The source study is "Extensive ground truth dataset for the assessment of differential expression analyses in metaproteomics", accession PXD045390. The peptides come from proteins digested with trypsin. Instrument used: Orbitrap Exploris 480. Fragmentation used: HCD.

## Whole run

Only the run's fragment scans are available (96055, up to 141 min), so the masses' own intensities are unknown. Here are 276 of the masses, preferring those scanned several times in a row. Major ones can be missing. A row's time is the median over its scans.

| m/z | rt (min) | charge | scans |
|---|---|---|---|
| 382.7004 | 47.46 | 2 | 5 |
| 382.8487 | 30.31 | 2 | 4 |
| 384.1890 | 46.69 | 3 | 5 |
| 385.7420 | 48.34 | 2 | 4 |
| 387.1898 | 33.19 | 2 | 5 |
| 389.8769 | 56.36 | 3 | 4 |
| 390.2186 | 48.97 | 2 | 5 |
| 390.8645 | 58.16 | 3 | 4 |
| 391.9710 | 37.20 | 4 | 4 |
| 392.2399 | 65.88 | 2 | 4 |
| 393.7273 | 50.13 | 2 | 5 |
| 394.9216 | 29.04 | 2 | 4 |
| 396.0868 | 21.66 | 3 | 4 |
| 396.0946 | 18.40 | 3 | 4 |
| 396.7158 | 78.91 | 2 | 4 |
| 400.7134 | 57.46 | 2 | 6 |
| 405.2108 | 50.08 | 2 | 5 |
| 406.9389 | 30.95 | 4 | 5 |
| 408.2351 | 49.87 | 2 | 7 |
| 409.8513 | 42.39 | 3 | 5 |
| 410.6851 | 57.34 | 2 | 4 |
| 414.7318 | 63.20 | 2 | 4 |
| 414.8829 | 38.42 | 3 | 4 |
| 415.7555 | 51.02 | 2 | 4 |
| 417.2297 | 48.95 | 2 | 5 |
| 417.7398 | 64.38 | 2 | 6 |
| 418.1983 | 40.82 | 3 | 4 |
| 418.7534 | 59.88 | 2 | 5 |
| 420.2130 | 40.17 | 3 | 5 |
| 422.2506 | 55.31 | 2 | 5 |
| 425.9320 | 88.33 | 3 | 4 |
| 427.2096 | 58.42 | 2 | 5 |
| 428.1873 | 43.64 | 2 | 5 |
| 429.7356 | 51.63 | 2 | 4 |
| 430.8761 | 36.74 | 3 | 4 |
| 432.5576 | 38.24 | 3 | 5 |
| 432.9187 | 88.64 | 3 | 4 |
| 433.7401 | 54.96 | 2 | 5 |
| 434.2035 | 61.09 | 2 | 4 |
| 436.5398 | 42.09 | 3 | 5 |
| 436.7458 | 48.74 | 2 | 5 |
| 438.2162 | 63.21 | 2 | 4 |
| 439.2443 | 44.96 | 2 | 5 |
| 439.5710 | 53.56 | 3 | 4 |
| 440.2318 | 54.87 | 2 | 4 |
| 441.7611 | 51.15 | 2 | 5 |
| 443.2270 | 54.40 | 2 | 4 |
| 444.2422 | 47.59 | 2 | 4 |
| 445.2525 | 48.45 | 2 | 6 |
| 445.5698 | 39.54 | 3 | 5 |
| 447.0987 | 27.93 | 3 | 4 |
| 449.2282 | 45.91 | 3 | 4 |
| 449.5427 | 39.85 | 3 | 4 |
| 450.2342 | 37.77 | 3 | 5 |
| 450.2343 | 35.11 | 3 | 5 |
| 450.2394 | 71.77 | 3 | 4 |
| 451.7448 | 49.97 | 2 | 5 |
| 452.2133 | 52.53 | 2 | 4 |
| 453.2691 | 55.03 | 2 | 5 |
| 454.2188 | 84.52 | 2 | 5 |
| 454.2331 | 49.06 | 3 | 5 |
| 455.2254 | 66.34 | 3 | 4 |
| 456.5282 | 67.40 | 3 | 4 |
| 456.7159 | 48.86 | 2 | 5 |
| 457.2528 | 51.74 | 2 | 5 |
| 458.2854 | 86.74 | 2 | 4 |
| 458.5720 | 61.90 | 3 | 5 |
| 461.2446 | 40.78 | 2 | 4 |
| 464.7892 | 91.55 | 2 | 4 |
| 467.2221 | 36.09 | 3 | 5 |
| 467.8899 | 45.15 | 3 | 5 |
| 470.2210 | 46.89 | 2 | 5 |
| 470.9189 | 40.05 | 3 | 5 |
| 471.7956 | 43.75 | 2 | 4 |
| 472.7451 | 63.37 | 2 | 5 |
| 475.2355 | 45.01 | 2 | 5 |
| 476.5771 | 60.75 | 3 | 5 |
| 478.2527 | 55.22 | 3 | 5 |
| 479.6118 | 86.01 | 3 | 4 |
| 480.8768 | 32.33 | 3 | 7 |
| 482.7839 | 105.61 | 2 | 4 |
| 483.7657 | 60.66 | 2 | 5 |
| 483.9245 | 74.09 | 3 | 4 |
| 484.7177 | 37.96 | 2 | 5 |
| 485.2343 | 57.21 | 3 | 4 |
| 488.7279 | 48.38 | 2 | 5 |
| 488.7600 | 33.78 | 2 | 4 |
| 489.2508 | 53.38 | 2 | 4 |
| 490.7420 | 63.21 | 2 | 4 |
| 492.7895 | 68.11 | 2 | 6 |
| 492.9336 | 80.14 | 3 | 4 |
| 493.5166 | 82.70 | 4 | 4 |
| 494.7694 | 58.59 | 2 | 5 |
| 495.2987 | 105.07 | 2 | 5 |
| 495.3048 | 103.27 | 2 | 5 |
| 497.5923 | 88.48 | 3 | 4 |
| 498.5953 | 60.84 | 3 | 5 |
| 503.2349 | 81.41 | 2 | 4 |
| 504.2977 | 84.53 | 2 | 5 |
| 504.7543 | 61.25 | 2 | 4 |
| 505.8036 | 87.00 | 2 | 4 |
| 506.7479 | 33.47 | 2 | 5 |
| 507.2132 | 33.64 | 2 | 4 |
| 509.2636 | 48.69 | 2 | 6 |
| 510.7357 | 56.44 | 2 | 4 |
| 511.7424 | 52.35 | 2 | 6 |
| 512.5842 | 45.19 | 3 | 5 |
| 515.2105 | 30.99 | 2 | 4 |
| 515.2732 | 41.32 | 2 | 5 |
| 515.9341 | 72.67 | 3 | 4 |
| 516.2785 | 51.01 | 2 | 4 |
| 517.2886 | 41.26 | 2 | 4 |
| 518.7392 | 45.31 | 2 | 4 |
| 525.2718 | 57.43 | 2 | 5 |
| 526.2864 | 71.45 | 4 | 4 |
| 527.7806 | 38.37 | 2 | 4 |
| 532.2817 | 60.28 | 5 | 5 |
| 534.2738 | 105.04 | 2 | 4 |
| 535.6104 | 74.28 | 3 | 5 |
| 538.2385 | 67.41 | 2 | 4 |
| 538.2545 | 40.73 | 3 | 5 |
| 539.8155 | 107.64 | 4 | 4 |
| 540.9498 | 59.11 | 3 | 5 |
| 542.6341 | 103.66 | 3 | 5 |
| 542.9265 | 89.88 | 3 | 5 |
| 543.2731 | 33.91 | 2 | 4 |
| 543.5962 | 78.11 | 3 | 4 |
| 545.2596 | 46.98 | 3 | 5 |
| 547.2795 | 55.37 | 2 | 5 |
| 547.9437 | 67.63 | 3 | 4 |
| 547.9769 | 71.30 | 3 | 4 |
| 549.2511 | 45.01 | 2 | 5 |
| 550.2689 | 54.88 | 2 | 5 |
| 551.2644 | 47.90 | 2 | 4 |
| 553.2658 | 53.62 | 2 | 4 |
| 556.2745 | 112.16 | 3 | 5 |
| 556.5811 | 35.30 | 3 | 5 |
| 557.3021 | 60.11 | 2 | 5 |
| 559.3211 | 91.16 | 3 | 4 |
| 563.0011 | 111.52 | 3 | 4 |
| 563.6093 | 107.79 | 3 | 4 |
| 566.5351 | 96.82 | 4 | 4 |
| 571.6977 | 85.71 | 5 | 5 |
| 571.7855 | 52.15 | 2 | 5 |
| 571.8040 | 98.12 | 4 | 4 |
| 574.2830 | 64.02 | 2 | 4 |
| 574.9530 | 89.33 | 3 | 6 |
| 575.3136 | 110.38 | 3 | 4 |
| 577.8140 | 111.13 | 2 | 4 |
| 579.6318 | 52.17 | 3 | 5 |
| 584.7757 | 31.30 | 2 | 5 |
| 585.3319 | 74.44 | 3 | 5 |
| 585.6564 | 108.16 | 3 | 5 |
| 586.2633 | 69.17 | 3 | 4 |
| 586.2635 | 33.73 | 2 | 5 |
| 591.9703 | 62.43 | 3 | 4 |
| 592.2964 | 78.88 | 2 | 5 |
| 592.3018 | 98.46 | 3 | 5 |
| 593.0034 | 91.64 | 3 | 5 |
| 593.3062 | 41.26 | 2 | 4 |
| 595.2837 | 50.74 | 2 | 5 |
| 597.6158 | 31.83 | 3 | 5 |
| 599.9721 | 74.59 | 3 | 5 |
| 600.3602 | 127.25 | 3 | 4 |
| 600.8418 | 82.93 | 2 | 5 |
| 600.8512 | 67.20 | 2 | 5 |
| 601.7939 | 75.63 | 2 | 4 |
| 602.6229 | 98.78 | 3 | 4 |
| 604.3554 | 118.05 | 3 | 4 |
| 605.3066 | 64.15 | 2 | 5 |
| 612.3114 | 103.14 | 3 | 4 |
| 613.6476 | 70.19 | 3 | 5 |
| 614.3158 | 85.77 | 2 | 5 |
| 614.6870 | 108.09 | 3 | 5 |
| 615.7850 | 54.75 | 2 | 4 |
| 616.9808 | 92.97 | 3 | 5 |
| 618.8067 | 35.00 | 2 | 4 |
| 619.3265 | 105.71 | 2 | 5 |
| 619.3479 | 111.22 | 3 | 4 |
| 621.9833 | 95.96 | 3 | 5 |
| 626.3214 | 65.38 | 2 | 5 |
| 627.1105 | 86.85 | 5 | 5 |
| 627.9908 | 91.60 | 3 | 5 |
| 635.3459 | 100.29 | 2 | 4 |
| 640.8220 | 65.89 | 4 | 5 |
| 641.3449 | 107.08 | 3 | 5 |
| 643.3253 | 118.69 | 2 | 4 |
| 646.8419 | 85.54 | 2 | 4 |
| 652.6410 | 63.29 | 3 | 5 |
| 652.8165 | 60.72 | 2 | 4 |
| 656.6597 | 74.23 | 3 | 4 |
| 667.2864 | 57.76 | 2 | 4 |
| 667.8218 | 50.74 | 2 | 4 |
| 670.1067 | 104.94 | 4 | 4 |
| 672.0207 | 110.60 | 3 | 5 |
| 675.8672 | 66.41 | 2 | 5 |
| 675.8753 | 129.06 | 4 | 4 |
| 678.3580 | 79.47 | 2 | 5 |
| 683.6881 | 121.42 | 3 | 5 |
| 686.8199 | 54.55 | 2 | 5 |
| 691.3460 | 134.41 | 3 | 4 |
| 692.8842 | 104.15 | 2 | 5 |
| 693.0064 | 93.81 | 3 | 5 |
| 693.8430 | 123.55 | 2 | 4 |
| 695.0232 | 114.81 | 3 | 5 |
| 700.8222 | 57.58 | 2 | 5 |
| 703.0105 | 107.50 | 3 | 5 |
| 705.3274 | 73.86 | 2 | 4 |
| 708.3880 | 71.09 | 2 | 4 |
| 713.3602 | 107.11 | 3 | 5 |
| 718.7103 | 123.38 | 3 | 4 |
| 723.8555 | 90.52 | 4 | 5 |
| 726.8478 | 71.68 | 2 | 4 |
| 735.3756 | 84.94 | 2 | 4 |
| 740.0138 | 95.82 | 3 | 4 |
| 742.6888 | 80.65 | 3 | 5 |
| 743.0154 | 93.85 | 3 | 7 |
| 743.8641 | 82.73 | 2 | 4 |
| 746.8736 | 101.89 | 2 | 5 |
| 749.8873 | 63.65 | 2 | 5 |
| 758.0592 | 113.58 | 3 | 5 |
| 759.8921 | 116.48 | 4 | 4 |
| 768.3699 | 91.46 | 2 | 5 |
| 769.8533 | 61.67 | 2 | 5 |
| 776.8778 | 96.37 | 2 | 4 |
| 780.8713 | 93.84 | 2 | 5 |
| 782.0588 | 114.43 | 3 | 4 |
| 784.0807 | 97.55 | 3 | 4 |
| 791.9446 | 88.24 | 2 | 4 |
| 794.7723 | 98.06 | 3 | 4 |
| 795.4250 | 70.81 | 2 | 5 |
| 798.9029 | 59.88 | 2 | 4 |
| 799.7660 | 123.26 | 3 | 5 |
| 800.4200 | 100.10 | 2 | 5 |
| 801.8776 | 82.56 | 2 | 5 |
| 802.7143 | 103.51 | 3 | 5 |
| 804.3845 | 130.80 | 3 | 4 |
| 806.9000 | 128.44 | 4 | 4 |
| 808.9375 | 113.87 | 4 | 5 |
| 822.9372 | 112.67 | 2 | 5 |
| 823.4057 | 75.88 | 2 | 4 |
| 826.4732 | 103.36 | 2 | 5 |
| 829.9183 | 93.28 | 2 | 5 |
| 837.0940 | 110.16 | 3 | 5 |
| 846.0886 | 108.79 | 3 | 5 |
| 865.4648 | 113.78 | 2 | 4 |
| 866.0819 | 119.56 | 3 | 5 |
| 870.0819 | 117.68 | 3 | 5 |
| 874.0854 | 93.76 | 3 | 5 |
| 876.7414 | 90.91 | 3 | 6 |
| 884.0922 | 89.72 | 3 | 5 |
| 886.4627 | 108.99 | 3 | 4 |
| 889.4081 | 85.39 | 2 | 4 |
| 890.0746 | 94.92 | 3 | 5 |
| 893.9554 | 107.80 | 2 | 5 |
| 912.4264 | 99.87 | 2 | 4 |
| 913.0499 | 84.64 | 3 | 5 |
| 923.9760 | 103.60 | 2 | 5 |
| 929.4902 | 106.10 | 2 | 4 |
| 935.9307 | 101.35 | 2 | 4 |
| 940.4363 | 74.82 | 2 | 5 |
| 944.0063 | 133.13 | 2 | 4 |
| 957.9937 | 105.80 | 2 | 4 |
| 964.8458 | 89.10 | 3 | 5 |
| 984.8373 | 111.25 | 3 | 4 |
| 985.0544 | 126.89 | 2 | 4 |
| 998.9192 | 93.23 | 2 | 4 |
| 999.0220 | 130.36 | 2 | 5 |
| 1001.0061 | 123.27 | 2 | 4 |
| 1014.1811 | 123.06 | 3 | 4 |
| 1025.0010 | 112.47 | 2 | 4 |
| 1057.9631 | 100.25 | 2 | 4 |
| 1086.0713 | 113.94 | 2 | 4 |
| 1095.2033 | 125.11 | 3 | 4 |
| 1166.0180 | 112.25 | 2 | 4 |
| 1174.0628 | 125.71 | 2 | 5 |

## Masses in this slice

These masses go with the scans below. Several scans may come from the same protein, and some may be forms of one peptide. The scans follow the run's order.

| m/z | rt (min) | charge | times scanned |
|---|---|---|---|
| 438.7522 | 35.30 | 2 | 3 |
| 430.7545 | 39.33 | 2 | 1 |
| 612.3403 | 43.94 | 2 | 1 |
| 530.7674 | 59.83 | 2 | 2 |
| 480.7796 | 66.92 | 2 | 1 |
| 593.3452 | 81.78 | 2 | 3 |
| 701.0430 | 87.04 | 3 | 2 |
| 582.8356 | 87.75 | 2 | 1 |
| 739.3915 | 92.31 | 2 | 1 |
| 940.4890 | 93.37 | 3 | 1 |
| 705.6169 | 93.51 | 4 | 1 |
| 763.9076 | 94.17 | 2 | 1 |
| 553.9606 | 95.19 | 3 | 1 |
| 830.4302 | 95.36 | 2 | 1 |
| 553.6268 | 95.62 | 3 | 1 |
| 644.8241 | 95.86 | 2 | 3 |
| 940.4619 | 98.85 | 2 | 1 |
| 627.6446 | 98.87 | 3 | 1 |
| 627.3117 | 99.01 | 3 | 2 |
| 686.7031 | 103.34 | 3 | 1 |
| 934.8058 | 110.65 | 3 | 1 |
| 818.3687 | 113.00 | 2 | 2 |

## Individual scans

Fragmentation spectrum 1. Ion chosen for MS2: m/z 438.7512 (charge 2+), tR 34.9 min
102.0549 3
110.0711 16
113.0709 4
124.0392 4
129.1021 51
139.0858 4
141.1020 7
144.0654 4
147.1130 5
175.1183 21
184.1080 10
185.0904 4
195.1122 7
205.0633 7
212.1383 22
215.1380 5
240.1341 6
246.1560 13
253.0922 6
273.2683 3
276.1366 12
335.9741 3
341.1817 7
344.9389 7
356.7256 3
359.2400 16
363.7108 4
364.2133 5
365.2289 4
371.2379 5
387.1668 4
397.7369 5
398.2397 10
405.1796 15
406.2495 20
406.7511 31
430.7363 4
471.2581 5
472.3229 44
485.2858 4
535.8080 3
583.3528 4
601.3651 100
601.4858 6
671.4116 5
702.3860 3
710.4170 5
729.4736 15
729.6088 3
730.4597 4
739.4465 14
Proposed peptides: {"M[Oxidation]KEIIAR": 0.90, "M[Oxidation]KELLAR": 0.10}
These differ only by I and L, which have the same mass.
Peak assignments, taking the likeliest candidate:
- 102.05: imm(E)
- 175.12: y1
- 212.14: b2-CH4SO
- 246.16: y2
- 276.14: b2
- 341.18: b3-CH4SO
- 359.24: y3
- 365.23: y6^2
- 387.17: b3-H2O
- 405.18: b3
- 406.75: parent-CH4SO^2
- 472.32: y4
- 583.35: y5-H2O
- 601.37: y5
- 702.39: b6

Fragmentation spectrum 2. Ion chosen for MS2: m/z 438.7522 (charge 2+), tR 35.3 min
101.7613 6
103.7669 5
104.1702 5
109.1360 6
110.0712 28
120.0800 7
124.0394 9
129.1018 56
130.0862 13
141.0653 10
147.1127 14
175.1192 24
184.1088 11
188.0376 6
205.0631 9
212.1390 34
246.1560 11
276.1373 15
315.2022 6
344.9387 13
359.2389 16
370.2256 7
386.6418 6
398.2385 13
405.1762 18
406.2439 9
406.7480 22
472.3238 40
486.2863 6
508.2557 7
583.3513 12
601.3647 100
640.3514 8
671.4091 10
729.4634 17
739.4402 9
Same precursor as scan 1 and at about the same time. Shared peaks include scan 1's b2, b3, y1, y2, y3, y4 and y5.
Proposed peptides: {"M[Oxidation]KEIIAR": 0.90, "M[Oxidation]KELLAR": 0.10}
These differ only by I and L, which have the same mass.
Peak assignments, taking the likeliest candidate:
- 175.12: y1
- 212.14: b2-CH4SO
- 246.16: y2
- 276.14: b2
- 359.24: y3
- 405.18: b3
- 472.32: y4
- 583.35: y5-H2O
- 601.36: y5
- 729.46: y6

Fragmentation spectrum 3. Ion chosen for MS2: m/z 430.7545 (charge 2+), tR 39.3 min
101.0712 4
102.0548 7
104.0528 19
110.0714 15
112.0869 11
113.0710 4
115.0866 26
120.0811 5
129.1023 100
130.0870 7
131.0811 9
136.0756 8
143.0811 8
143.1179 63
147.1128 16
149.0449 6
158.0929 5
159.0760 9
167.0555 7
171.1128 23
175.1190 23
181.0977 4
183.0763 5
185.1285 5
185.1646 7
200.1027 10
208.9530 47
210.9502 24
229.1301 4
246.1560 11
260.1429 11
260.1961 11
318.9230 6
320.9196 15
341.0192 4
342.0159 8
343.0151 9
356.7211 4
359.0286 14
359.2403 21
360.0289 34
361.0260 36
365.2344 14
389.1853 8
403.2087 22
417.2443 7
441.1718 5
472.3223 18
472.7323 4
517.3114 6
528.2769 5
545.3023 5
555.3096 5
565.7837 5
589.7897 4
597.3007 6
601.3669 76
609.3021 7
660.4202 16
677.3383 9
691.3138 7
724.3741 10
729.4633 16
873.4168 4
Against scan 1, this peptide measures about 15.99 Da lighter. The peaks in common include that scan's y1, y2, y3, y4, y5 and y6^2. Moved by the same mass: that scan's b2 to 260.14, b3 to 389.19.
Proposed peptides: {"MKEIIAR": 0.90, "MKELLAR": 0.10}
These differ only by I and L, which have the same mass.
Peak assignments, taking the likeliest candidate:
- 102.05: imm(E)
- 104.05: imm(M)
- 112.09: imm(R-NH3)
- 158.09: y1-NH3
- 175.12: y1
- 229.13: y2-NH3
- 246.16: y2
- 260.14: b2
- 356.72: y6-NH3^2
- 359.24: y3
- 365.23: y6^2
- 389.19: b3
- 472.32: y4
- 601.37: y5
- 729.46: y6

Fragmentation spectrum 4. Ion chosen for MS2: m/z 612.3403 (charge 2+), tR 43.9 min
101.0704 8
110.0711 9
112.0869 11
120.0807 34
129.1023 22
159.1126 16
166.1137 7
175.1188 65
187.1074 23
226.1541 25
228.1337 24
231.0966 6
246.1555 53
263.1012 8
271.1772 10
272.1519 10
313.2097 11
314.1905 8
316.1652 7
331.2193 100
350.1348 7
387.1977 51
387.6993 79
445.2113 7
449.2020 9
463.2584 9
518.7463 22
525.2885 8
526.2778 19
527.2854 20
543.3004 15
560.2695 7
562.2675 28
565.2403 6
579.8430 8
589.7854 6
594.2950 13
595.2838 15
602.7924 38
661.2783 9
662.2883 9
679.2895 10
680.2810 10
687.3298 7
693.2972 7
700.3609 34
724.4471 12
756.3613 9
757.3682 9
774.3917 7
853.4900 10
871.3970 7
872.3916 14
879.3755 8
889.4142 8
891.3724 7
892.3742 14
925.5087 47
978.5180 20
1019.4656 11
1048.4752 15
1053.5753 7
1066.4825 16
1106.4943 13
Proposed peptides: {"VAGAPKPEIDAR": 0.99}
Peak assignments:
- 112.09: imm(R-NH3)
- 175.12: y1
- 228.13: b3
- 246.16: y2
- 463.26: y8^2
- 525.29: b11^2
- 527.29: y10^2
- 700.36: y6
- 925.51: y8
- 978.52: b10
- 1053.58: y10
Looks chimeric with: VSFDTEPDRR (2+, m/z 611.30): b2 187.11, y2 331.22, b4 449.20, y4 543.30, b6 679.29, b8 891.37

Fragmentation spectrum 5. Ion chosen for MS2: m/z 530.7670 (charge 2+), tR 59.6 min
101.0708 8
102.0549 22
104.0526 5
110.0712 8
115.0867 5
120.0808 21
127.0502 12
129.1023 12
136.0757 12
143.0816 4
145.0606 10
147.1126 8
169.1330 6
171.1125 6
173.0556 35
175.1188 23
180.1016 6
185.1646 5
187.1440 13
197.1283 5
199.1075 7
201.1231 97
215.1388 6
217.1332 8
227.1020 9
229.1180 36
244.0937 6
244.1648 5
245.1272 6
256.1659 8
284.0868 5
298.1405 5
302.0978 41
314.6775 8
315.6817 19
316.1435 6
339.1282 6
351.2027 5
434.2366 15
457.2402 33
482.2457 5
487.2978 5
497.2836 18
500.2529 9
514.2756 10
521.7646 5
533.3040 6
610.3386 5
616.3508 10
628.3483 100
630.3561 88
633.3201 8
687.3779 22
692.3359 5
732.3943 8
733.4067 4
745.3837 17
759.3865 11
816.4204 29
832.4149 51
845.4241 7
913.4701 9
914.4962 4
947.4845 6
Proposed peptides: {"DLSDPVTTGR": 0.99}
Peak assignments:
- 175.12: y1
- 201.12: a2
- 229.12: b2
- 298.14: b3-H2O
- 315.68: y6^2
- 434.24: y4
- 521.76: parent-H2O^2
- 533.30: y5
- 630.36: y6
- 745.38: y7
- 832.41: y8

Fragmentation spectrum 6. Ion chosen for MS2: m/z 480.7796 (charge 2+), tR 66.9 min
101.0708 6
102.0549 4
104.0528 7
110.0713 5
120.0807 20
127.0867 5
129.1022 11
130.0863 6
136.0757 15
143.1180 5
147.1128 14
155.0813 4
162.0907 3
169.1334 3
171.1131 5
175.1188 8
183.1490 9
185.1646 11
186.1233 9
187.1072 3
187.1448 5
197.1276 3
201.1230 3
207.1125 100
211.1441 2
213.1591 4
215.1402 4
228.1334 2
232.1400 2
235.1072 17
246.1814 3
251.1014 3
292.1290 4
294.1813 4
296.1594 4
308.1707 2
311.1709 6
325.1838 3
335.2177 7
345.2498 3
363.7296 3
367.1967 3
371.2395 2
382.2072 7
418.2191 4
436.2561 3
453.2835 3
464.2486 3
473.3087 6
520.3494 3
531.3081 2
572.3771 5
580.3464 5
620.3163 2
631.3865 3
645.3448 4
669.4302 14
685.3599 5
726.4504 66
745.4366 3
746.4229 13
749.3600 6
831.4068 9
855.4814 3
Proposed peptides: {"SFGPVQVVK": 0.99}
Peak assignments:
- 101.07: imm(Q)
- 120.08: imm(F)
- 127.09: int(GP-CO)
- 129.10: y1-H2O
- 130.09: y1-NH3
- 147.11: y1
- 155.08: int(GP)
- 169.13: int(PV-CO)
- 197.13: int(PV)
- 207.11: a2
- 228.13: int(VQ)
- 235.11: b2
- 246.18: y2
- 292.13: b3
- 335.22: y6^2
- 345.25: y3
- 363.73: y7^2
- 382.21: int(GPVQ)
- 473.31: y4
- 572.38: y5
- 669.43: y6
- 726.45: y7

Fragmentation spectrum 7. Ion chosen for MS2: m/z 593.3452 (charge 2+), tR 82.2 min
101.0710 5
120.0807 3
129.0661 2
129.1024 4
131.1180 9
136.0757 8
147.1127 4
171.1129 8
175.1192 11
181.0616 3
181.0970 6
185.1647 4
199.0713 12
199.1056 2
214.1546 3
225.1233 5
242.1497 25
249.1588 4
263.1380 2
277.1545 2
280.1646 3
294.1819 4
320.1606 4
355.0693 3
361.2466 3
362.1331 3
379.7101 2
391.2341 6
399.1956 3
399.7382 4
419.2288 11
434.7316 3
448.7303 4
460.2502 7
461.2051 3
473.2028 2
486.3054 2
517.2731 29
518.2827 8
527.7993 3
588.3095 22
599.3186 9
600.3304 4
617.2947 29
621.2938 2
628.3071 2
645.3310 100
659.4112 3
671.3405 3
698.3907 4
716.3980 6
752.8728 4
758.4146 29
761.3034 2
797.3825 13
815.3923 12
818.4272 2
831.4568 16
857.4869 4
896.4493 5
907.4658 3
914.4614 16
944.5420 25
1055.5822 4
Proposed peptides: {"IQIGDQAVTLK": 0.80}
Peak assignments:
- 101.07: imm(Q)
- 129.10: y1-H2O
- 147.11: y1
- 214.15: a2
- 225.12: b2-NH3
- 242.15: b2
- 361.25: y3
- 527.80: y10-H2O^2
- 659.41: y6
- 831.46: y8
- 944.54: y9
- 1055.58: y10-NH3

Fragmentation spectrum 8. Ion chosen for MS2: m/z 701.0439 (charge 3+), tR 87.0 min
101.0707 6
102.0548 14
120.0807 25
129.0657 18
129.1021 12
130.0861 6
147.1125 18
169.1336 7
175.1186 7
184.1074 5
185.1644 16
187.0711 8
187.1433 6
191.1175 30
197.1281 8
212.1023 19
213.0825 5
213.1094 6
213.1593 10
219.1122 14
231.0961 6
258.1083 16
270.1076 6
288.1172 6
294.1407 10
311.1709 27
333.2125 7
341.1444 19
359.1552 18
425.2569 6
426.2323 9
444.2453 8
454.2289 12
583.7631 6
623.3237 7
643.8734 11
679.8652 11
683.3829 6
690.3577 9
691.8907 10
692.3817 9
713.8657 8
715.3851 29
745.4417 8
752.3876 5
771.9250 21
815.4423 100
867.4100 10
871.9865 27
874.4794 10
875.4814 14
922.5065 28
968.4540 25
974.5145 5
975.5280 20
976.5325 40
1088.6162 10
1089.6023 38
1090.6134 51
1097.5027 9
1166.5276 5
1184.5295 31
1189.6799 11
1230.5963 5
Proposed peptides: {"AGETISLALRPEAGSLSDSVK": 0.99}
Peak assignments:
- 101.07: a2
- 102.05: imm(E)
- 129.07: b2
- 129.10: y1-H2O
- 130.09: y1-NH3
- 147.11: y1
- 258.11: b3
- 270.11: int(GET-H2O)
- 288.12: int(GET)
- 333.21: y3
- 341.14: b4-H2O
- 359.16: b4
- 454.23: b5-H2O
- 623.32: y12^2
- 679.87: y13^2
- 715.39: y14^2
- 771.93: y15^2
- 815.44: y16^2
- 871.99: y17^2
- 922.51: y18^2
Looks chimeric with: AFSETDFTEDLK (2+, m/z 701.82): b2 219.11, y7 867.41, y8 968.45, y9 1097.50, y10 1184.53

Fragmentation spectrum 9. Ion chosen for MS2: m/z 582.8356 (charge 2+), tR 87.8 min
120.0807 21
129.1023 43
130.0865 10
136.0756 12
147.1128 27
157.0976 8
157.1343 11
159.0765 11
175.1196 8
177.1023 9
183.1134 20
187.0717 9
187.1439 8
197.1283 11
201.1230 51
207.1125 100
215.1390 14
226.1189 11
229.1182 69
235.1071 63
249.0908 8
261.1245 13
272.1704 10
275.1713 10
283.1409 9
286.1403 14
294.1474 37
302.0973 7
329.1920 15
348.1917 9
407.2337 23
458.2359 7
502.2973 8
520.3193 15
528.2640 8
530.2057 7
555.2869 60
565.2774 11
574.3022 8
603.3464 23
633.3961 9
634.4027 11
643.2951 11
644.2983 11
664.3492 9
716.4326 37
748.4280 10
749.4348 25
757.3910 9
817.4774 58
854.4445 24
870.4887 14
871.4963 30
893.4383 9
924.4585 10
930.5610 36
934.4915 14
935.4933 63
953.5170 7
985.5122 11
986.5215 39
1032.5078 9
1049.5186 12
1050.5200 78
Proposed peptides: {"SFLTLTNIQK": 0.99}
Peak assignments:
- 120.08: imm(F)
- 129.10: y1-H2O
- 130.09: y1-NH3
- 147.11: y1
- 207.11: a2
- 235.11: b2
- 275.17: y2
- 348.19: b3
- 502.30: y4
- 603.35: y5
- 716.43: y6
- 817.48: y7
- 930.56: y8
Looks chimeric with: IDGEDLLIM[Oxidation]K (2+, m/z 581.80): b2 229.12, b3 286.14, y2 294.15, y3 407.23, y4 520.32, b5 530.21, y5 633.40, b6 643.30, y6 748.43, y8 934.49, y9 1049.52

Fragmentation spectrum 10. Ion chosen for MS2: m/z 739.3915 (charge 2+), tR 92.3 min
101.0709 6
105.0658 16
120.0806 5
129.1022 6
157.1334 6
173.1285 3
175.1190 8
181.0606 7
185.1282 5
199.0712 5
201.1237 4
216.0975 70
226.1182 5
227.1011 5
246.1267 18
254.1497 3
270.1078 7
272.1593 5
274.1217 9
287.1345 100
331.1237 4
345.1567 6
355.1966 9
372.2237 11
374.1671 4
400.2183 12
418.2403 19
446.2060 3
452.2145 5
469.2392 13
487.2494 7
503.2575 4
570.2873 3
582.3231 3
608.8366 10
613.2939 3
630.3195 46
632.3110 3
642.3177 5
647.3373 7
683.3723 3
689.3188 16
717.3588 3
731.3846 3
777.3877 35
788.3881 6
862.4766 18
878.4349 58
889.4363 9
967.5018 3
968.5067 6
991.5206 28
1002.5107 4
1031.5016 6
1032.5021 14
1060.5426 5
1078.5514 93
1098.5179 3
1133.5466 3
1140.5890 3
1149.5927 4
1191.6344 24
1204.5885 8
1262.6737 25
Proposed peptides: {"SQAISLTFPDGSVR": 0.90}
Peak assignments:
- 101.07: imm(Q)
- 120.08: imm(F)
- 157.13: int(AI-CO)
- 173.13: int(IS-CO)
- 175.12: y1
- 185.13: int(AI)
- 199.07: b2-NH3
- 201.12: int(IS)
- 216.10: b2
- 254.15: int(AIS-H2O)
- 270.11: b3-NH3
- 272.16: int(AIS)
- 287.13: b3
- 372.22: a4
- 400.22: b4
- 418.24: y4
- 469.24: b5-H2O
- 487.25: b5
- 582.32: b6-H2O
- 613.29: y6-NH3
- 630.32: y6
- 683.37: b7-H2O
- 777.39: y7
- 878.43: y8
- 991.52: y9
- 1078.55: y10
- 1191.63: y11
- 1204.59: b12
- 1262.67: y12
Looks chimeric with: SDQLSNAQPQFLTVGEGEAAR (3+, m/z 740.03): b3 331.12, y5 503.26, y7 689.32, y8 788.39, y9 889.44, y11 1149.59

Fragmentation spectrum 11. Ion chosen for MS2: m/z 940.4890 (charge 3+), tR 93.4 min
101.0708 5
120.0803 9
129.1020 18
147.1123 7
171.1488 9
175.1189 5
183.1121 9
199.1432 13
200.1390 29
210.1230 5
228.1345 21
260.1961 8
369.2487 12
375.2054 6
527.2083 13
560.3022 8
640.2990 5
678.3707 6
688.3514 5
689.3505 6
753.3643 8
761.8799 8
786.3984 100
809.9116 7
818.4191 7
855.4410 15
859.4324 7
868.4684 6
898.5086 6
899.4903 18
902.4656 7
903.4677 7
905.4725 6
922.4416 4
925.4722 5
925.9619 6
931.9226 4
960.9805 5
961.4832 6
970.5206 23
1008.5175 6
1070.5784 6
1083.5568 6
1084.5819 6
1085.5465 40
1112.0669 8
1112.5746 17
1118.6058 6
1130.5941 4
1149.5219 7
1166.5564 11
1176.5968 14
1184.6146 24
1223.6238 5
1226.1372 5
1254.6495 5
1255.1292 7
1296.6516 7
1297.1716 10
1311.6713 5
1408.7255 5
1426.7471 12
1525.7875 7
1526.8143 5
Proposed peptides: {"QVFADKGEQYKVELVDAIPEGQDLK": 0.99}
Peak assignments:
- 101.07: a1
- 120.08: imm(F)
- 129.10: y1-H2O
- 147.11: y1
- 200.14: a2
- 210.12: b2-H2O
- 228.13: b2
- 260.20: y2
- 375.21: b3
- 527.21: int(PEGQD)
- 560.30: y5
- 688.35: b12-H2O^2
- 689.35: b6
- 753.36: b13-NH3^2
- 761.88: b13^2
- 786.40: y7
- 809.91: b14-NH3^2
- 818.42: b14^2
- 859.43: b15-NH3^2
- 899.49: y8
- 925.47: b16^2
- 960.98: b17^2
- 961.48: b17^2 13C
- 970.52: y9
- 1008.52: b18-H2O^2
- 1085.55: y10
- 1130.59: b20^2
- 1149.52: b10-NH3
- 1166.56: b10
- 1184.61: y11
- 1296.65: y23^2
- 1408.73: y13-H2O
- 1426.75: y13
- 1525.79: y14

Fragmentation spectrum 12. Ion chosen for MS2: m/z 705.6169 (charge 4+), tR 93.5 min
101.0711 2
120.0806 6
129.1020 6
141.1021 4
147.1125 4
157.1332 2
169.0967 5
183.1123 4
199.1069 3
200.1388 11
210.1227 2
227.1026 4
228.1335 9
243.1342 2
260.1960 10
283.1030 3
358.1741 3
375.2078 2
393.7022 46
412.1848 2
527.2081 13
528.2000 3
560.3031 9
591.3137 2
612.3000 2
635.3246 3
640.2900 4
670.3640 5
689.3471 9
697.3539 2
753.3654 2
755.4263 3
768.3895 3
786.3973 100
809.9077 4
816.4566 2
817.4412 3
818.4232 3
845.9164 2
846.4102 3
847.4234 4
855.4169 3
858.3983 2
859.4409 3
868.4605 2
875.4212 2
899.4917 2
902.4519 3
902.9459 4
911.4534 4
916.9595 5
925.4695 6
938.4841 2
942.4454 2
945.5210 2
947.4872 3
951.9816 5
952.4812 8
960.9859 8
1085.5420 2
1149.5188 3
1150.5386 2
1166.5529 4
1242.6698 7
Same neutral mass as scan 11, in a different charge state and at about the same time. Shared peaks include that scan's b16^2, b17^2, y1, y2, y5, y7, y8 and y10.
Proposed peptides: {"QVFADKGEQYKVELVDAIPEGQDLK": 0.99}
Peak assignments:
- 101.07: a1
- 120.08: imm(F)
- 129.10: y1-H2O
- 147.11: y1
- 199.11: int(PE-CO)
- 200.14: a2
- 210.12: b2-H2O
- 227.10: int(PE)
- 228.13: b2
- 243.13: int(EL)
- 260.20: y2
- 358.17: b3-NH3
- 375.21: b3
- 393.70: y7^2
- 412.18: int(PEGQ)
- 527.21: int(PEGQD)
- 560.30: y5
- 640.29: int(PEGQDL)
- 689.35: y6
- 697.35: b12^2
- 753.37: b13-NH3^2
- 768.39: y7-H2O
- 786.40: y7
- 809.91: b14-NH3^2
- 818.42: b14^2
- 847.42: a8
- 858.40: b8-NH3
- 859.44: b15-NH3^2
- 875.42: b8
- 899.49: y8
- 916.96: b16-NH3^2
- 925.47: b16^2
- 951.98: b17-H2O^2
- 952.48: b17-NH3^2
- 960.99: b17^2
- 1085.54: y10
- 1149.52: b10-NH3
- 1166.55: b10

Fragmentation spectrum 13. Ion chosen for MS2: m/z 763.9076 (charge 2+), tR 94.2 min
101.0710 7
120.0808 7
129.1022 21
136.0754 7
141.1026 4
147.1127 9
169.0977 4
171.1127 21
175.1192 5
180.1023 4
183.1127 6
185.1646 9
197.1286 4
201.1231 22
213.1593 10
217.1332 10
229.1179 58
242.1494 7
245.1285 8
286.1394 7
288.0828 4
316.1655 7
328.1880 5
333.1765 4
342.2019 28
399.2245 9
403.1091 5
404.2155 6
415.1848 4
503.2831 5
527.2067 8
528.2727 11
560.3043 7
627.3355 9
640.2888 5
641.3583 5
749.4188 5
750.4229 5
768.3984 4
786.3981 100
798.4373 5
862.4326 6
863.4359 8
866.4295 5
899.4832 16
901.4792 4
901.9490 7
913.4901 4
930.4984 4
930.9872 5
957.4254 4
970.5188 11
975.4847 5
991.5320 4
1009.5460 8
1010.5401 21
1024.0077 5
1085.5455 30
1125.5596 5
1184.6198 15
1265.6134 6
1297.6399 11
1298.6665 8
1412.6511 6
Proposed peptides: {"VELVDAIPEGQDLK as its M+1 isotope": 0.99}
Peak assignments:
- 101.07: imm(Q)
- 129.10: y1-H2O
- 147.11: y1
- 185.16: int(LV-CO)
- 201.12: a2
- 213.16: int(LV)
- 229.12: b2
- 286.14: int(VDA)
- 328.19: int(LVD)
- 342.20: b3
- 399.22: int(LVDA)
- 503.28: y4
- 527.21: int(PEGQD)
- 560.30: y5
- 627.34: b6
- 640.29: int(PEGQDL)
- 786.40: y7
- 899.48: y8
- 970.52: y9
- 1085.55: y10
- 1184.62: y11

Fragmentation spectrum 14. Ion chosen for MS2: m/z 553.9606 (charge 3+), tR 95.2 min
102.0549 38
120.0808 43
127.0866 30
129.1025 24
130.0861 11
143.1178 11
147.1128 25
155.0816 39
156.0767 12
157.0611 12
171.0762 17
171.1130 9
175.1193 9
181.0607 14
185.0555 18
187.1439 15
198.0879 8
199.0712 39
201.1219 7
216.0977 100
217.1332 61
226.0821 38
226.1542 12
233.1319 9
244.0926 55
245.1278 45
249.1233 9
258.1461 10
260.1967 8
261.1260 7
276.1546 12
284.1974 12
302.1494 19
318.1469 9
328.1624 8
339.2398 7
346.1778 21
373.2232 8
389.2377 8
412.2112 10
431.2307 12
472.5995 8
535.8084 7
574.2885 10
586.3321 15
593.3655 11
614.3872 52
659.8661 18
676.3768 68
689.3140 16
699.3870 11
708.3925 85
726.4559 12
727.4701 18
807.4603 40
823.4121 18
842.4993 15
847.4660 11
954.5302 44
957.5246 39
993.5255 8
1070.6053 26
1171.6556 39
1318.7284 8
Proposed peptides: {"NEPFTLDDLPKIEK as its M+1 isotope": 0.99}
Peak assignments:
- 102.05: imm(E)
- 120.08: imm(F)
- 129.10: y1-H2O
- 130.09: y1-NH3
- 147.11: y1
- 216.10: a2
- 217.13: int(PF-CO)
- 226.08: b2-H2O
- 226.15: int(PK)
- 244.09: b2
- 245.13: int(PF)
- 249.12: int(FT)
- 258.15: y2-H2O
- 276.15: y2
- 339.24: int(LPK)
- 346.18: int(PFT)
- 389.24: y3
- 472.60: y12^3
- 535.81: y9^2
- 574.29: int(PFTLD)
- 586.33: y10^2
- 614.39: y5
- 659.87: y11^2
- 689.31: int(PFTLDD)
- 699.39: y12-H2O^2
- 708.39: y12^2
- 727.47: y6
- 842.50: y7
- 957.52: y8
- 1070.61: y9
- 1171.66: y10
- 1318.73: y11

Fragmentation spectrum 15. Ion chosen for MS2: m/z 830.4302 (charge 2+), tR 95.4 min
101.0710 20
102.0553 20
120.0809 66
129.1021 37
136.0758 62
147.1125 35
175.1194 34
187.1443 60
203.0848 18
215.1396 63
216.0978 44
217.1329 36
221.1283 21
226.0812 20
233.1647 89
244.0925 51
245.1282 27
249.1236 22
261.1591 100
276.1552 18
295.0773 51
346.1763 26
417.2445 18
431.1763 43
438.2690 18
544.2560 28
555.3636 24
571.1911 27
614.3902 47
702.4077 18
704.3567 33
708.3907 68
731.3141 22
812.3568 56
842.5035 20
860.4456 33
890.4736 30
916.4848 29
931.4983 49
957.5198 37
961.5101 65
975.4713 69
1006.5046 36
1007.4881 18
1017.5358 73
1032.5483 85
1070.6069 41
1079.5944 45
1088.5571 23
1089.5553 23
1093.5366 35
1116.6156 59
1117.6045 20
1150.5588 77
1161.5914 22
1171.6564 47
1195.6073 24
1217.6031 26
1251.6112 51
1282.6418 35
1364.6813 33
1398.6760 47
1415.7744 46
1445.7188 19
Proposed peptides: {"NEPFTLDDLPKIEK as its M+1 isotope": 0.90}
Peak assignments:
- 102.06: imm(E)
- 120.08: imm(F)
- 129.10: y1-H2O
- 147.11: y1
- 216.10: a2
- 226.08: b2-H2O
- 244.09: b2
- 276.16: y2
- 346.18: int(PFT)
- 614.39: y5
- 708.39: y12^2
- 842.50: y7
- 957.52: y8
- 1070.61: y9
- 1171.66: y10
- 1415.77: y12

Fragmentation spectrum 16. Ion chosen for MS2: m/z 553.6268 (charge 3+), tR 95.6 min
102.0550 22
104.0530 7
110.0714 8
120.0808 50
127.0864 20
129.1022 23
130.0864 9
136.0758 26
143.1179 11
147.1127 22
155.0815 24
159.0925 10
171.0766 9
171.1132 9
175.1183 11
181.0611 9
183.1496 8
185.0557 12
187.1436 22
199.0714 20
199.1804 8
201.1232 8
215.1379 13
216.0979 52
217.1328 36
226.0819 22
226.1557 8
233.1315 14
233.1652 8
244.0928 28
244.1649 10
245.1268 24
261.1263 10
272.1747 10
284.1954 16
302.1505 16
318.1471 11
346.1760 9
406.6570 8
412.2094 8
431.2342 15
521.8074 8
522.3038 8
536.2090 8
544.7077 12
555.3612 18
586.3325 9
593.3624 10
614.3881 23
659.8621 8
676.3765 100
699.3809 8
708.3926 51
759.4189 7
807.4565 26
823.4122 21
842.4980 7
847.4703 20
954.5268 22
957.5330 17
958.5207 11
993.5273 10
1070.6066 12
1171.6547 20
Proposed peptides: {"NEPFTLDDLPKIEK": 0.99}
Peak assignments:
- 102.06: imm(E)
- 120.08: imm(F)
- 129.10: y1-H2O
- 130.09: y1-NH3
- 147.11: y1
- 216.10: a2
- 226.08: b2-H2O
- 244.09: b2
- 346.18: int(PFT)
- 586.33: y10^2
- 614.39: y5
- 659.86: y11^2
- 699.38: y12-H2O^2
- 708.39: y12^2
- 842.50: y7
- 957.53: y8
- 1070.61: y9
- 1171.65: y10

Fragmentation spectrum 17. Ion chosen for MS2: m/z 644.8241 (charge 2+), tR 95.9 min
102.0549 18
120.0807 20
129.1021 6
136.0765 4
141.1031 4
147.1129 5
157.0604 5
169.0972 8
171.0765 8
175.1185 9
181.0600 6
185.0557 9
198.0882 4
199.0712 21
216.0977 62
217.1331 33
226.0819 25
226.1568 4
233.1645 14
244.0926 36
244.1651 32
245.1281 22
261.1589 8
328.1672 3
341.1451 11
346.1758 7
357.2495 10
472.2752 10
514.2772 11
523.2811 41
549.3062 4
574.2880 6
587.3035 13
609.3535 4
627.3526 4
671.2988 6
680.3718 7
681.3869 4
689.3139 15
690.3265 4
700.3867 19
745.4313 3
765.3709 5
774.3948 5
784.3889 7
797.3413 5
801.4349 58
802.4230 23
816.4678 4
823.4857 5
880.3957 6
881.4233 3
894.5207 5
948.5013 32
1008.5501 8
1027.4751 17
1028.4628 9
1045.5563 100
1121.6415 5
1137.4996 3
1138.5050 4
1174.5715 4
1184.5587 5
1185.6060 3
Against scan 16, the neutral mass is about 370.22 Da lighter. The peaks in common include scan 16's b2 and y1. Moved by the same mass: scan 16's y5 to 244.17 (y2 here), y7 to 472.28 (y4 here), y8 to 587.30 (y5 here), y9 to 700.39 (y6 here), y10 to 801.43 (y7 here).
Proposed peptides: {"NEPFTLDDLPK": 0.99}
Peak assignments:
- 102.05: imm(E)
- 120.08: imm(F)
- 129.10: y1-H2O
- 147.11: y1
- 216.10: a2
- 217.13: int(PF-CO)
- 226.08: b2-H2O
- 226.16: y2-H2O
- 244.09: b2
- 244.17: y2
- 245.13: int(PF)
- 328.17: int(PFT-H2O)
- 341.15: b3
- 346.18: int(PFT)
- 357.25: y3
- 472.28: y4
- 514.28: y9-H2O^2
- 523.28: y9^2
- 574.29: int(PFTLD)
- 587.30: y5
- 689.31: int(PFTLDD)
- 700.39: y6
- 801.43: y7
- 948.50: y8
- 1027.48: b9-H2O
- 1028.46: b9-NH3
- 1045.56: y9

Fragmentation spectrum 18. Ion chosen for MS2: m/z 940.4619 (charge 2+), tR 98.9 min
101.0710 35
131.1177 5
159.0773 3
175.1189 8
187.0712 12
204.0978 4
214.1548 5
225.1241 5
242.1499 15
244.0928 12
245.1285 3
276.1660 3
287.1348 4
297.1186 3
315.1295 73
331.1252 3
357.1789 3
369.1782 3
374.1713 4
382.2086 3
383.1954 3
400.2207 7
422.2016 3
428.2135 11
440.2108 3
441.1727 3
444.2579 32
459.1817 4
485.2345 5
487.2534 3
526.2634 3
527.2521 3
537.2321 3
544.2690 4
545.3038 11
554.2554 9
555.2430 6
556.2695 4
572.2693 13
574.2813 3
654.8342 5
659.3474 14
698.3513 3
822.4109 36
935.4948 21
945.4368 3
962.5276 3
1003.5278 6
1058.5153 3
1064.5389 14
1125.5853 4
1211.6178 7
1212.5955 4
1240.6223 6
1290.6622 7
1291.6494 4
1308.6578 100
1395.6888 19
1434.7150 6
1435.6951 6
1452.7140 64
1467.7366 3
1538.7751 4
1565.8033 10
Proposed peptides: {"ADQIGSPFEIYNTPATR": 0.99}
Peak assignments:
- 101.07: imm(Q)
- 159.08: a2
- 175.12: y1
- 187.07: b2
- 244.09: int(DQ)
- 245.13: int(PF)
- 276.17: y2
- 287.13: a3
- 297.12: b3-H2O
- 315.13: b3
- 357.18: int(DQI)
- 374.17: int(PFE)
- 400.22: a4
- 428.21: b4
- 444.26: y4
- 485.23: b5
- 487.25: int(PFEI)
- 544.27: a6
- 545.30: y5
- 554.26: b6-H2O
- 555.24: b6-NH3
- 572.27: b6
- 654.83: y11^2
- 659.35: y6
- 698.35: y12^2
- 822.41: y7
- 935.49: y8
- 945.44: b9
- 1058.52: b10
- 1064.54: y9
- 1211.62: y10
- 1308.66: y11
- 1395.69: y12
- 1434.72: y13-H2O
- 1435.70: y13-NH3
- 1452.71: y13
- 1565.80: y14
Looks chimeric with: IQTASGGTVPLASVANIDYSEGVSSIKR (3+, m/z 940.83): b2 242.15, y9 962.53, y10 1125.59, y11 1240.62, y13 1467.74, y14 1538.78

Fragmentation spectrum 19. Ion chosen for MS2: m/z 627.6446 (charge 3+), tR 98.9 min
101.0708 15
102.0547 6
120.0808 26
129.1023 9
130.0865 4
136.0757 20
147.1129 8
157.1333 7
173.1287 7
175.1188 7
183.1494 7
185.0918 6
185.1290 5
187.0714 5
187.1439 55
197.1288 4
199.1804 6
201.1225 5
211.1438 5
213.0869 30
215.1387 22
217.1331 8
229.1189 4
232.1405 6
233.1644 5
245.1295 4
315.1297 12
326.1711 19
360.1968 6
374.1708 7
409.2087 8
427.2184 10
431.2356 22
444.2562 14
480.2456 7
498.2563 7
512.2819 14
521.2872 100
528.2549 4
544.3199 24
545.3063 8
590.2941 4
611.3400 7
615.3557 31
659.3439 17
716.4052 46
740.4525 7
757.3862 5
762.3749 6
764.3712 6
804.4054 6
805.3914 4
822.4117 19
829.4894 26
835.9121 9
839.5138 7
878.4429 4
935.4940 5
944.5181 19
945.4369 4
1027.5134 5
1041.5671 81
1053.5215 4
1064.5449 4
Proposed peptides: {"ADQIGSPFEIYNTPATR as its M+1 isotope": 0.99}
Peak assignments:
- 101.07: imm(Q)
- 102.05: imm(E)
- 120.08: imm(F)
- 136.08: imm(Y)
- 175.12: y1
- 187.07: b2
- 315.13: b3
- 444.26: y4
- 545.31: y5
- 659.34: y6
- 804.41: y7-H2O
- 805.39: y7-NH3
- 822.41: y7
- 935.49: y8
- 945.44: b9
- 1064.54: y9

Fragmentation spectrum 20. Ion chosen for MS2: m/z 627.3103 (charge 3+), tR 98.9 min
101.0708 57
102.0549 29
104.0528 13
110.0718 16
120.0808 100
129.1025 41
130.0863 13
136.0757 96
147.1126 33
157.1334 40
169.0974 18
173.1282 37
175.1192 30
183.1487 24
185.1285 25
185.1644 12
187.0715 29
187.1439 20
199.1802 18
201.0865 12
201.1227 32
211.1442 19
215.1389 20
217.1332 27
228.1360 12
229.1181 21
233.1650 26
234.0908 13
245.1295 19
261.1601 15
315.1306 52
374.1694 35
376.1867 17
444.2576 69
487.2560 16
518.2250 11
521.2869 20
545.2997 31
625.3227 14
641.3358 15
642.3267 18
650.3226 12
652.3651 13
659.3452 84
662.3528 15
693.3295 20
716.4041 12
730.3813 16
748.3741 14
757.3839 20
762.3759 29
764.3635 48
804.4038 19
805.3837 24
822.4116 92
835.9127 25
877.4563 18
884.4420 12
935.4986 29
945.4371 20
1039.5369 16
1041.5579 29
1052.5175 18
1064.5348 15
Same neutral mass as scan 18, in a different charge state and at about the same time. The peaks in common include scan 18's b9, y1, y4, y5, y6, y7, y8 and y9.
Proposed peptides: {"ADQIGSPFEIYNTPATR": 0.99}
Peak assignments:
- 101.07: imm(Q)
- 102.05: imm(E)
- 120.08: imm(F)
- 136.08: imm(Y)
- 169.10: int(PA)
- 175.12: y1
- 187.07: b2
- 217.13: int(PF-CO)
- 245.13: int(PF)
- 315.13: b3
- 374.17: int(PFE)
- 444.26: y4
- 487.26: int(PFEI)
- 545.30: y5
- 641.34: y6-H2O
- 642.33: y6-NH3
- 650.32: int(PFEIY)
- 659.35: y6
- 764.36: int(PFEIYN)
- 804.40: y7-H2O
- 805.38: y7-NH3
- 822.41: y7
- 935.50: y8
- 945.44: b9
- 1064.53: y9

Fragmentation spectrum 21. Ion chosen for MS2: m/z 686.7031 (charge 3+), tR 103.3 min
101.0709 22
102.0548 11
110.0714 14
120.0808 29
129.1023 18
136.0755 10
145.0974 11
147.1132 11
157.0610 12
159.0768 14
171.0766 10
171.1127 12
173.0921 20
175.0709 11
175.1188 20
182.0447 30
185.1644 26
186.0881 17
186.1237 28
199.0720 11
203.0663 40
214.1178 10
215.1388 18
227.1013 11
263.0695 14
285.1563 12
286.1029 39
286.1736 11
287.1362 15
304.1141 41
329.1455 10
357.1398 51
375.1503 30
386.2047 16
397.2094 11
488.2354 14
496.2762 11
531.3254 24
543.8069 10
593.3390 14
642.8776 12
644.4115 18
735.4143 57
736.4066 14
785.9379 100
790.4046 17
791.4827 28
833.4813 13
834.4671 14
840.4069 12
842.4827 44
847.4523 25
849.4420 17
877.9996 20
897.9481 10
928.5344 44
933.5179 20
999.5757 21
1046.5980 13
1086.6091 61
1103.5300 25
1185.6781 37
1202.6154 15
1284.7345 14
Proposed peptides: {"SDTALTGQVVSAHFLGSVIR": 0.99}
Peak assignments:
- 101.07: imm(Q)
- 110.07: imm(H)
- 120.08: imm(F)
- 145.10: int(TA-CO)
- 159.08: int(TG)
- 171.11: int(LG)
- 173.09: int(TA)
- 175.07: a2
- 175.12: y1
- 186.09: int(GQ)
- 203.07: b2
- 215.14: int(LT)
- 285.16: int(GQV)
- 286.10: b3-H2O
- 286.17: int(TAL)
- 287.14: int(TGQ)
- 304.11: b3
- 357.14: b4-H2O
- 375.15: b4
- 386.20: int(TGQV)
- 488.24: b5
- 531.33: y5
- 543.81: y10^2
- 593.34: y11^2
- 642.88: y12^2
- 644.41: y6
- 735.41: y14^2
- 785.94: y15^2
- 791.48: y7
- 833.48: y16-H2O^2
- 842.48: y16^2
- 878.00: y17^2
- 928.53: y8
- 999.58: y9
- 1086.61: y10
- 1185.68: y11
- 1284.73: y12

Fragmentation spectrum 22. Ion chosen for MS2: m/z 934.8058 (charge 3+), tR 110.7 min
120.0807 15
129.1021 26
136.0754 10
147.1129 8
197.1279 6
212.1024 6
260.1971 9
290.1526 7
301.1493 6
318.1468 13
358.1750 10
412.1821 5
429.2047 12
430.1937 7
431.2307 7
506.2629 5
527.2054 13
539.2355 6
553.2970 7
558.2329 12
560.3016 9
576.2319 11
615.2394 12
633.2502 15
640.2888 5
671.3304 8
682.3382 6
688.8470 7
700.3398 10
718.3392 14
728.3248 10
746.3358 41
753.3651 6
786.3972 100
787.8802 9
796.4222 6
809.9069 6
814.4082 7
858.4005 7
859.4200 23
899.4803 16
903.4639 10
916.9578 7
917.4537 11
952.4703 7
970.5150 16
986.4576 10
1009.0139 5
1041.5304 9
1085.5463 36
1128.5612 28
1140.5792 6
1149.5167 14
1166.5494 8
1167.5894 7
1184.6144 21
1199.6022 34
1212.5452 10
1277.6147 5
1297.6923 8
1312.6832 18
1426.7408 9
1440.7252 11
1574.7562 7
Against scan 12, the neutral mass is about 17.04 Da lighter. Shared peaks include scan 12's y1, y2, y5, y7, y8 and y10. Shifted by that mass, divided by the ion's charge: scan 12's b3 to 358.18, b10 to 1149.52, b12^2 to 688.85, b14^2 to 809.91, b16^2 to 916.96.
Proposed peptides: {"[Gln->pyro-Glu]-QVFADKGEQYKVELVDAIPEGQDLK": 0.99}
Peak assignments:
- 120.08: imm(F)
- 129.10: y1-H2O
- 136.08: imm(Y)
- 147.11: y1
- 260.20: y2
- 358.18: b3
- 412.18: b4-NH3
- 527.21: int(PEGQD)
- 560.30: y5
- 640.29: int(PEGQDL)
- 671.33: y6-H2O
- 688.85: b12^2
- 753.37: b13^2
- 786.40: y7
- 809.91: b14^2
- 858.40: b8
- 899.48: y8
- 916.96: b16^2
- 917.45: b16^2 13C
- 952.47: b17^2
- 970.52: y9
- 986.46: b9
- 1009.01: b18^2
- 1085.55: y10
- 1149.52: b10
- 1167.59: y11-NH3
- 1184.61: y11
- 1277.61: b11
- 1297.69: y12
- 1426.74: y13
Looks chimeric with: ASAAEQLASNLNFSTFAK (2+, m/z 935.47): b4 301.15, b5 430.19, y5 553.30, y7 814.41, y9 1041.53, y10 1128.56, y11 1199.60, y12 1312.68

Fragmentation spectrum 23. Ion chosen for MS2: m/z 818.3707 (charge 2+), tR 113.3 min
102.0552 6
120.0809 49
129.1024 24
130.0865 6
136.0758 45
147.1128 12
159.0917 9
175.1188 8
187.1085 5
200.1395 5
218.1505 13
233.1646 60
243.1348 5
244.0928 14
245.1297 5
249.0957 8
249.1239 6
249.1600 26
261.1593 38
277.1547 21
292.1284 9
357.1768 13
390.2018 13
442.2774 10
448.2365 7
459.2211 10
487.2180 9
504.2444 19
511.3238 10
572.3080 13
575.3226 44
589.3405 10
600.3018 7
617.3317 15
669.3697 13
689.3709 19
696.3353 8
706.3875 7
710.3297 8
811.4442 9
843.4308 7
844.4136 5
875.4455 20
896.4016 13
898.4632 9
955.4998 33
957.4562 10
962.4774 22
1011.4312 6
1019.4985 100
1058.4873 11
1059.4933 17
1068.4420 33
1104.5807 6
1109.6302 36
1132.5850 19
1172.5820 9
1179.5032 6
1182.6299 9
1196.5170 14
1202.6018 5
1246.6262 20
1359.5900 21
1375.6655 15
Proposed peptides: {"IYYQGDWFDLC[Carbamidomethyl]R": 0.99}
Peak assignments:
- 120.08: imm(F)
- 136.08: imm(Y)
- 159.09: imm(W)
- 175.12: y1
- 249.16: a2
- 277.15: b2
- 448.24: y3
- 710.33: y5
- 896.40: y6
- 1011.43: y7
- 1068.44: y8
- 1179.50: y9-NH3
- 1196.52: y9
- 1359.59: y10
Looks chimeric with: FLENLGSWNPM[Oxidation]LAK (2+, m/z 818.41): y1 147.11, y2 218.15, b2 261.16, b3 390.20, b4 504.24, y5 575.32, b5 617.33, y7 875.45, y8 962.48, y9 1019.50, y10 1132.59, y11 1246.63, y12 1375.67

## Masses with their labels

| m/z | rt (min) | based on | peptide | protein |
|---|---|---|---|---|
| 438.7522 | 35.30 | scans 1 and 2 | M[Oxidation]KEIIAR | thrS |
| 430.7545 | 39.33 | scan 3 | MKEIIAR | thrS |
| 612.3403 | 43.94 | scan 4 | VAGAPKPEIDAR | ATP-binding component of ABC transporter (Q1MDY7) |
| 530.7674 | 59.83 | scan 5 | DLSDPVTTGR | thrS |
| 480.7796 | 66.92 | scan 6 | SFGPVQVVK | ATP-binding component of ABC transporter (Q1MDY7) |
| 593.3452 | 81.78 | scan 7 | IQIGDQAVTLK (uncertain) | - |
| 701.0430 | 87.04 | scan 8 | AGETISLALRPEAGSLSDSVK | ATP-binding component of ABC transporter (Q1MDY7) |
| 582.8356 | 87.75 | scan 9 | SFLTLTNIQK | ATP-binding component of ABC transporter (Q1MDY7) |
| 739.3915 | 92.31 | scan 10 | SQAISLTFPDGSVR | thrS |
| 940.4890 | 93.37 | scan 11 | QVFADKGEQYKVELVDAIPEGQDLK | thrS |
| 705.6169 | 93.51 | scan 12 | QVFADKGEQYKVELVDAIPEGQDLK | thrS |
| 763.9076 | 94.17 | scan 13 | VELVDAIPEGQDLK as its M+1 isotope | thrS |
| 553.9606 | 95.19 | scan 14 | NEPFTLDDLPKIEK as its M+1 isotope | thrS |
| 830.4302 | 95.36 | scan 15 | NEPFTLDDLPKIEK as its M+1 isotope | thrS |
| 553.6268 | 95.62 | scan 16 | NEPFTLDDLPKIEK | thrS |
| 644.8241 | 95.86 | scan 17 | NEPFTLDDLPK | thrS |
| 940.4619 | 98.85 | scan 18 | ADQIGSPFEIYNTPATR | ATP-binding component of ABC transporter (Q1MDY7) |
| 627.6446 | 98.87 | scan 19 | ADQIGSPFEIYNTPATR as its M+1 isotope | ATP-binding component of ABC transporter (Q1MDY7) |
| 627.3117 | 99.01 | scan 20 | ADQIGSPFEIYNTPATR | ATP-binding component of ABC transporter (Q1MDY7) |
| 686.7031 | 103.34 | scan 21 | SDTALTGQVVSAHFLGSVIR | ATP-binding component of ABC transporter (Q1MDY7) |
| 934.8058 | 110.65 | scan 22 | [Gln->pyro-Glu]-QVFADKGEQYKVELVDAIPEGQDLK | thrS |
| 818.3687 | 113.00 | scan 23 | IYYQGDWFDLC[Carbamidomethyl]R | thrS |

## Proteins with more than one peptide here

- Scans 1, 2, 3, 5, 10, 11, 12, 13, 14, 15, 16, 17, 22 and 23: 8 peptides of Threonine--tRNA ligase (thrS, Q1MGA7, Rhizobium johnstonii). These scans cover residues 2-15, 49-58, 111-124, 126-132 and 148-184 of its 661 residues.
- Scans 4, 6, 8, 9, 18, 19, 20 and 21: 6 peptides of ATP-binding component of ABC transporter (RL3353, Q1MDY7, Rhizobium johnstonii). These scans cover residues 2-20, 102-113, 212-228 and 270-310 of its 353 residues.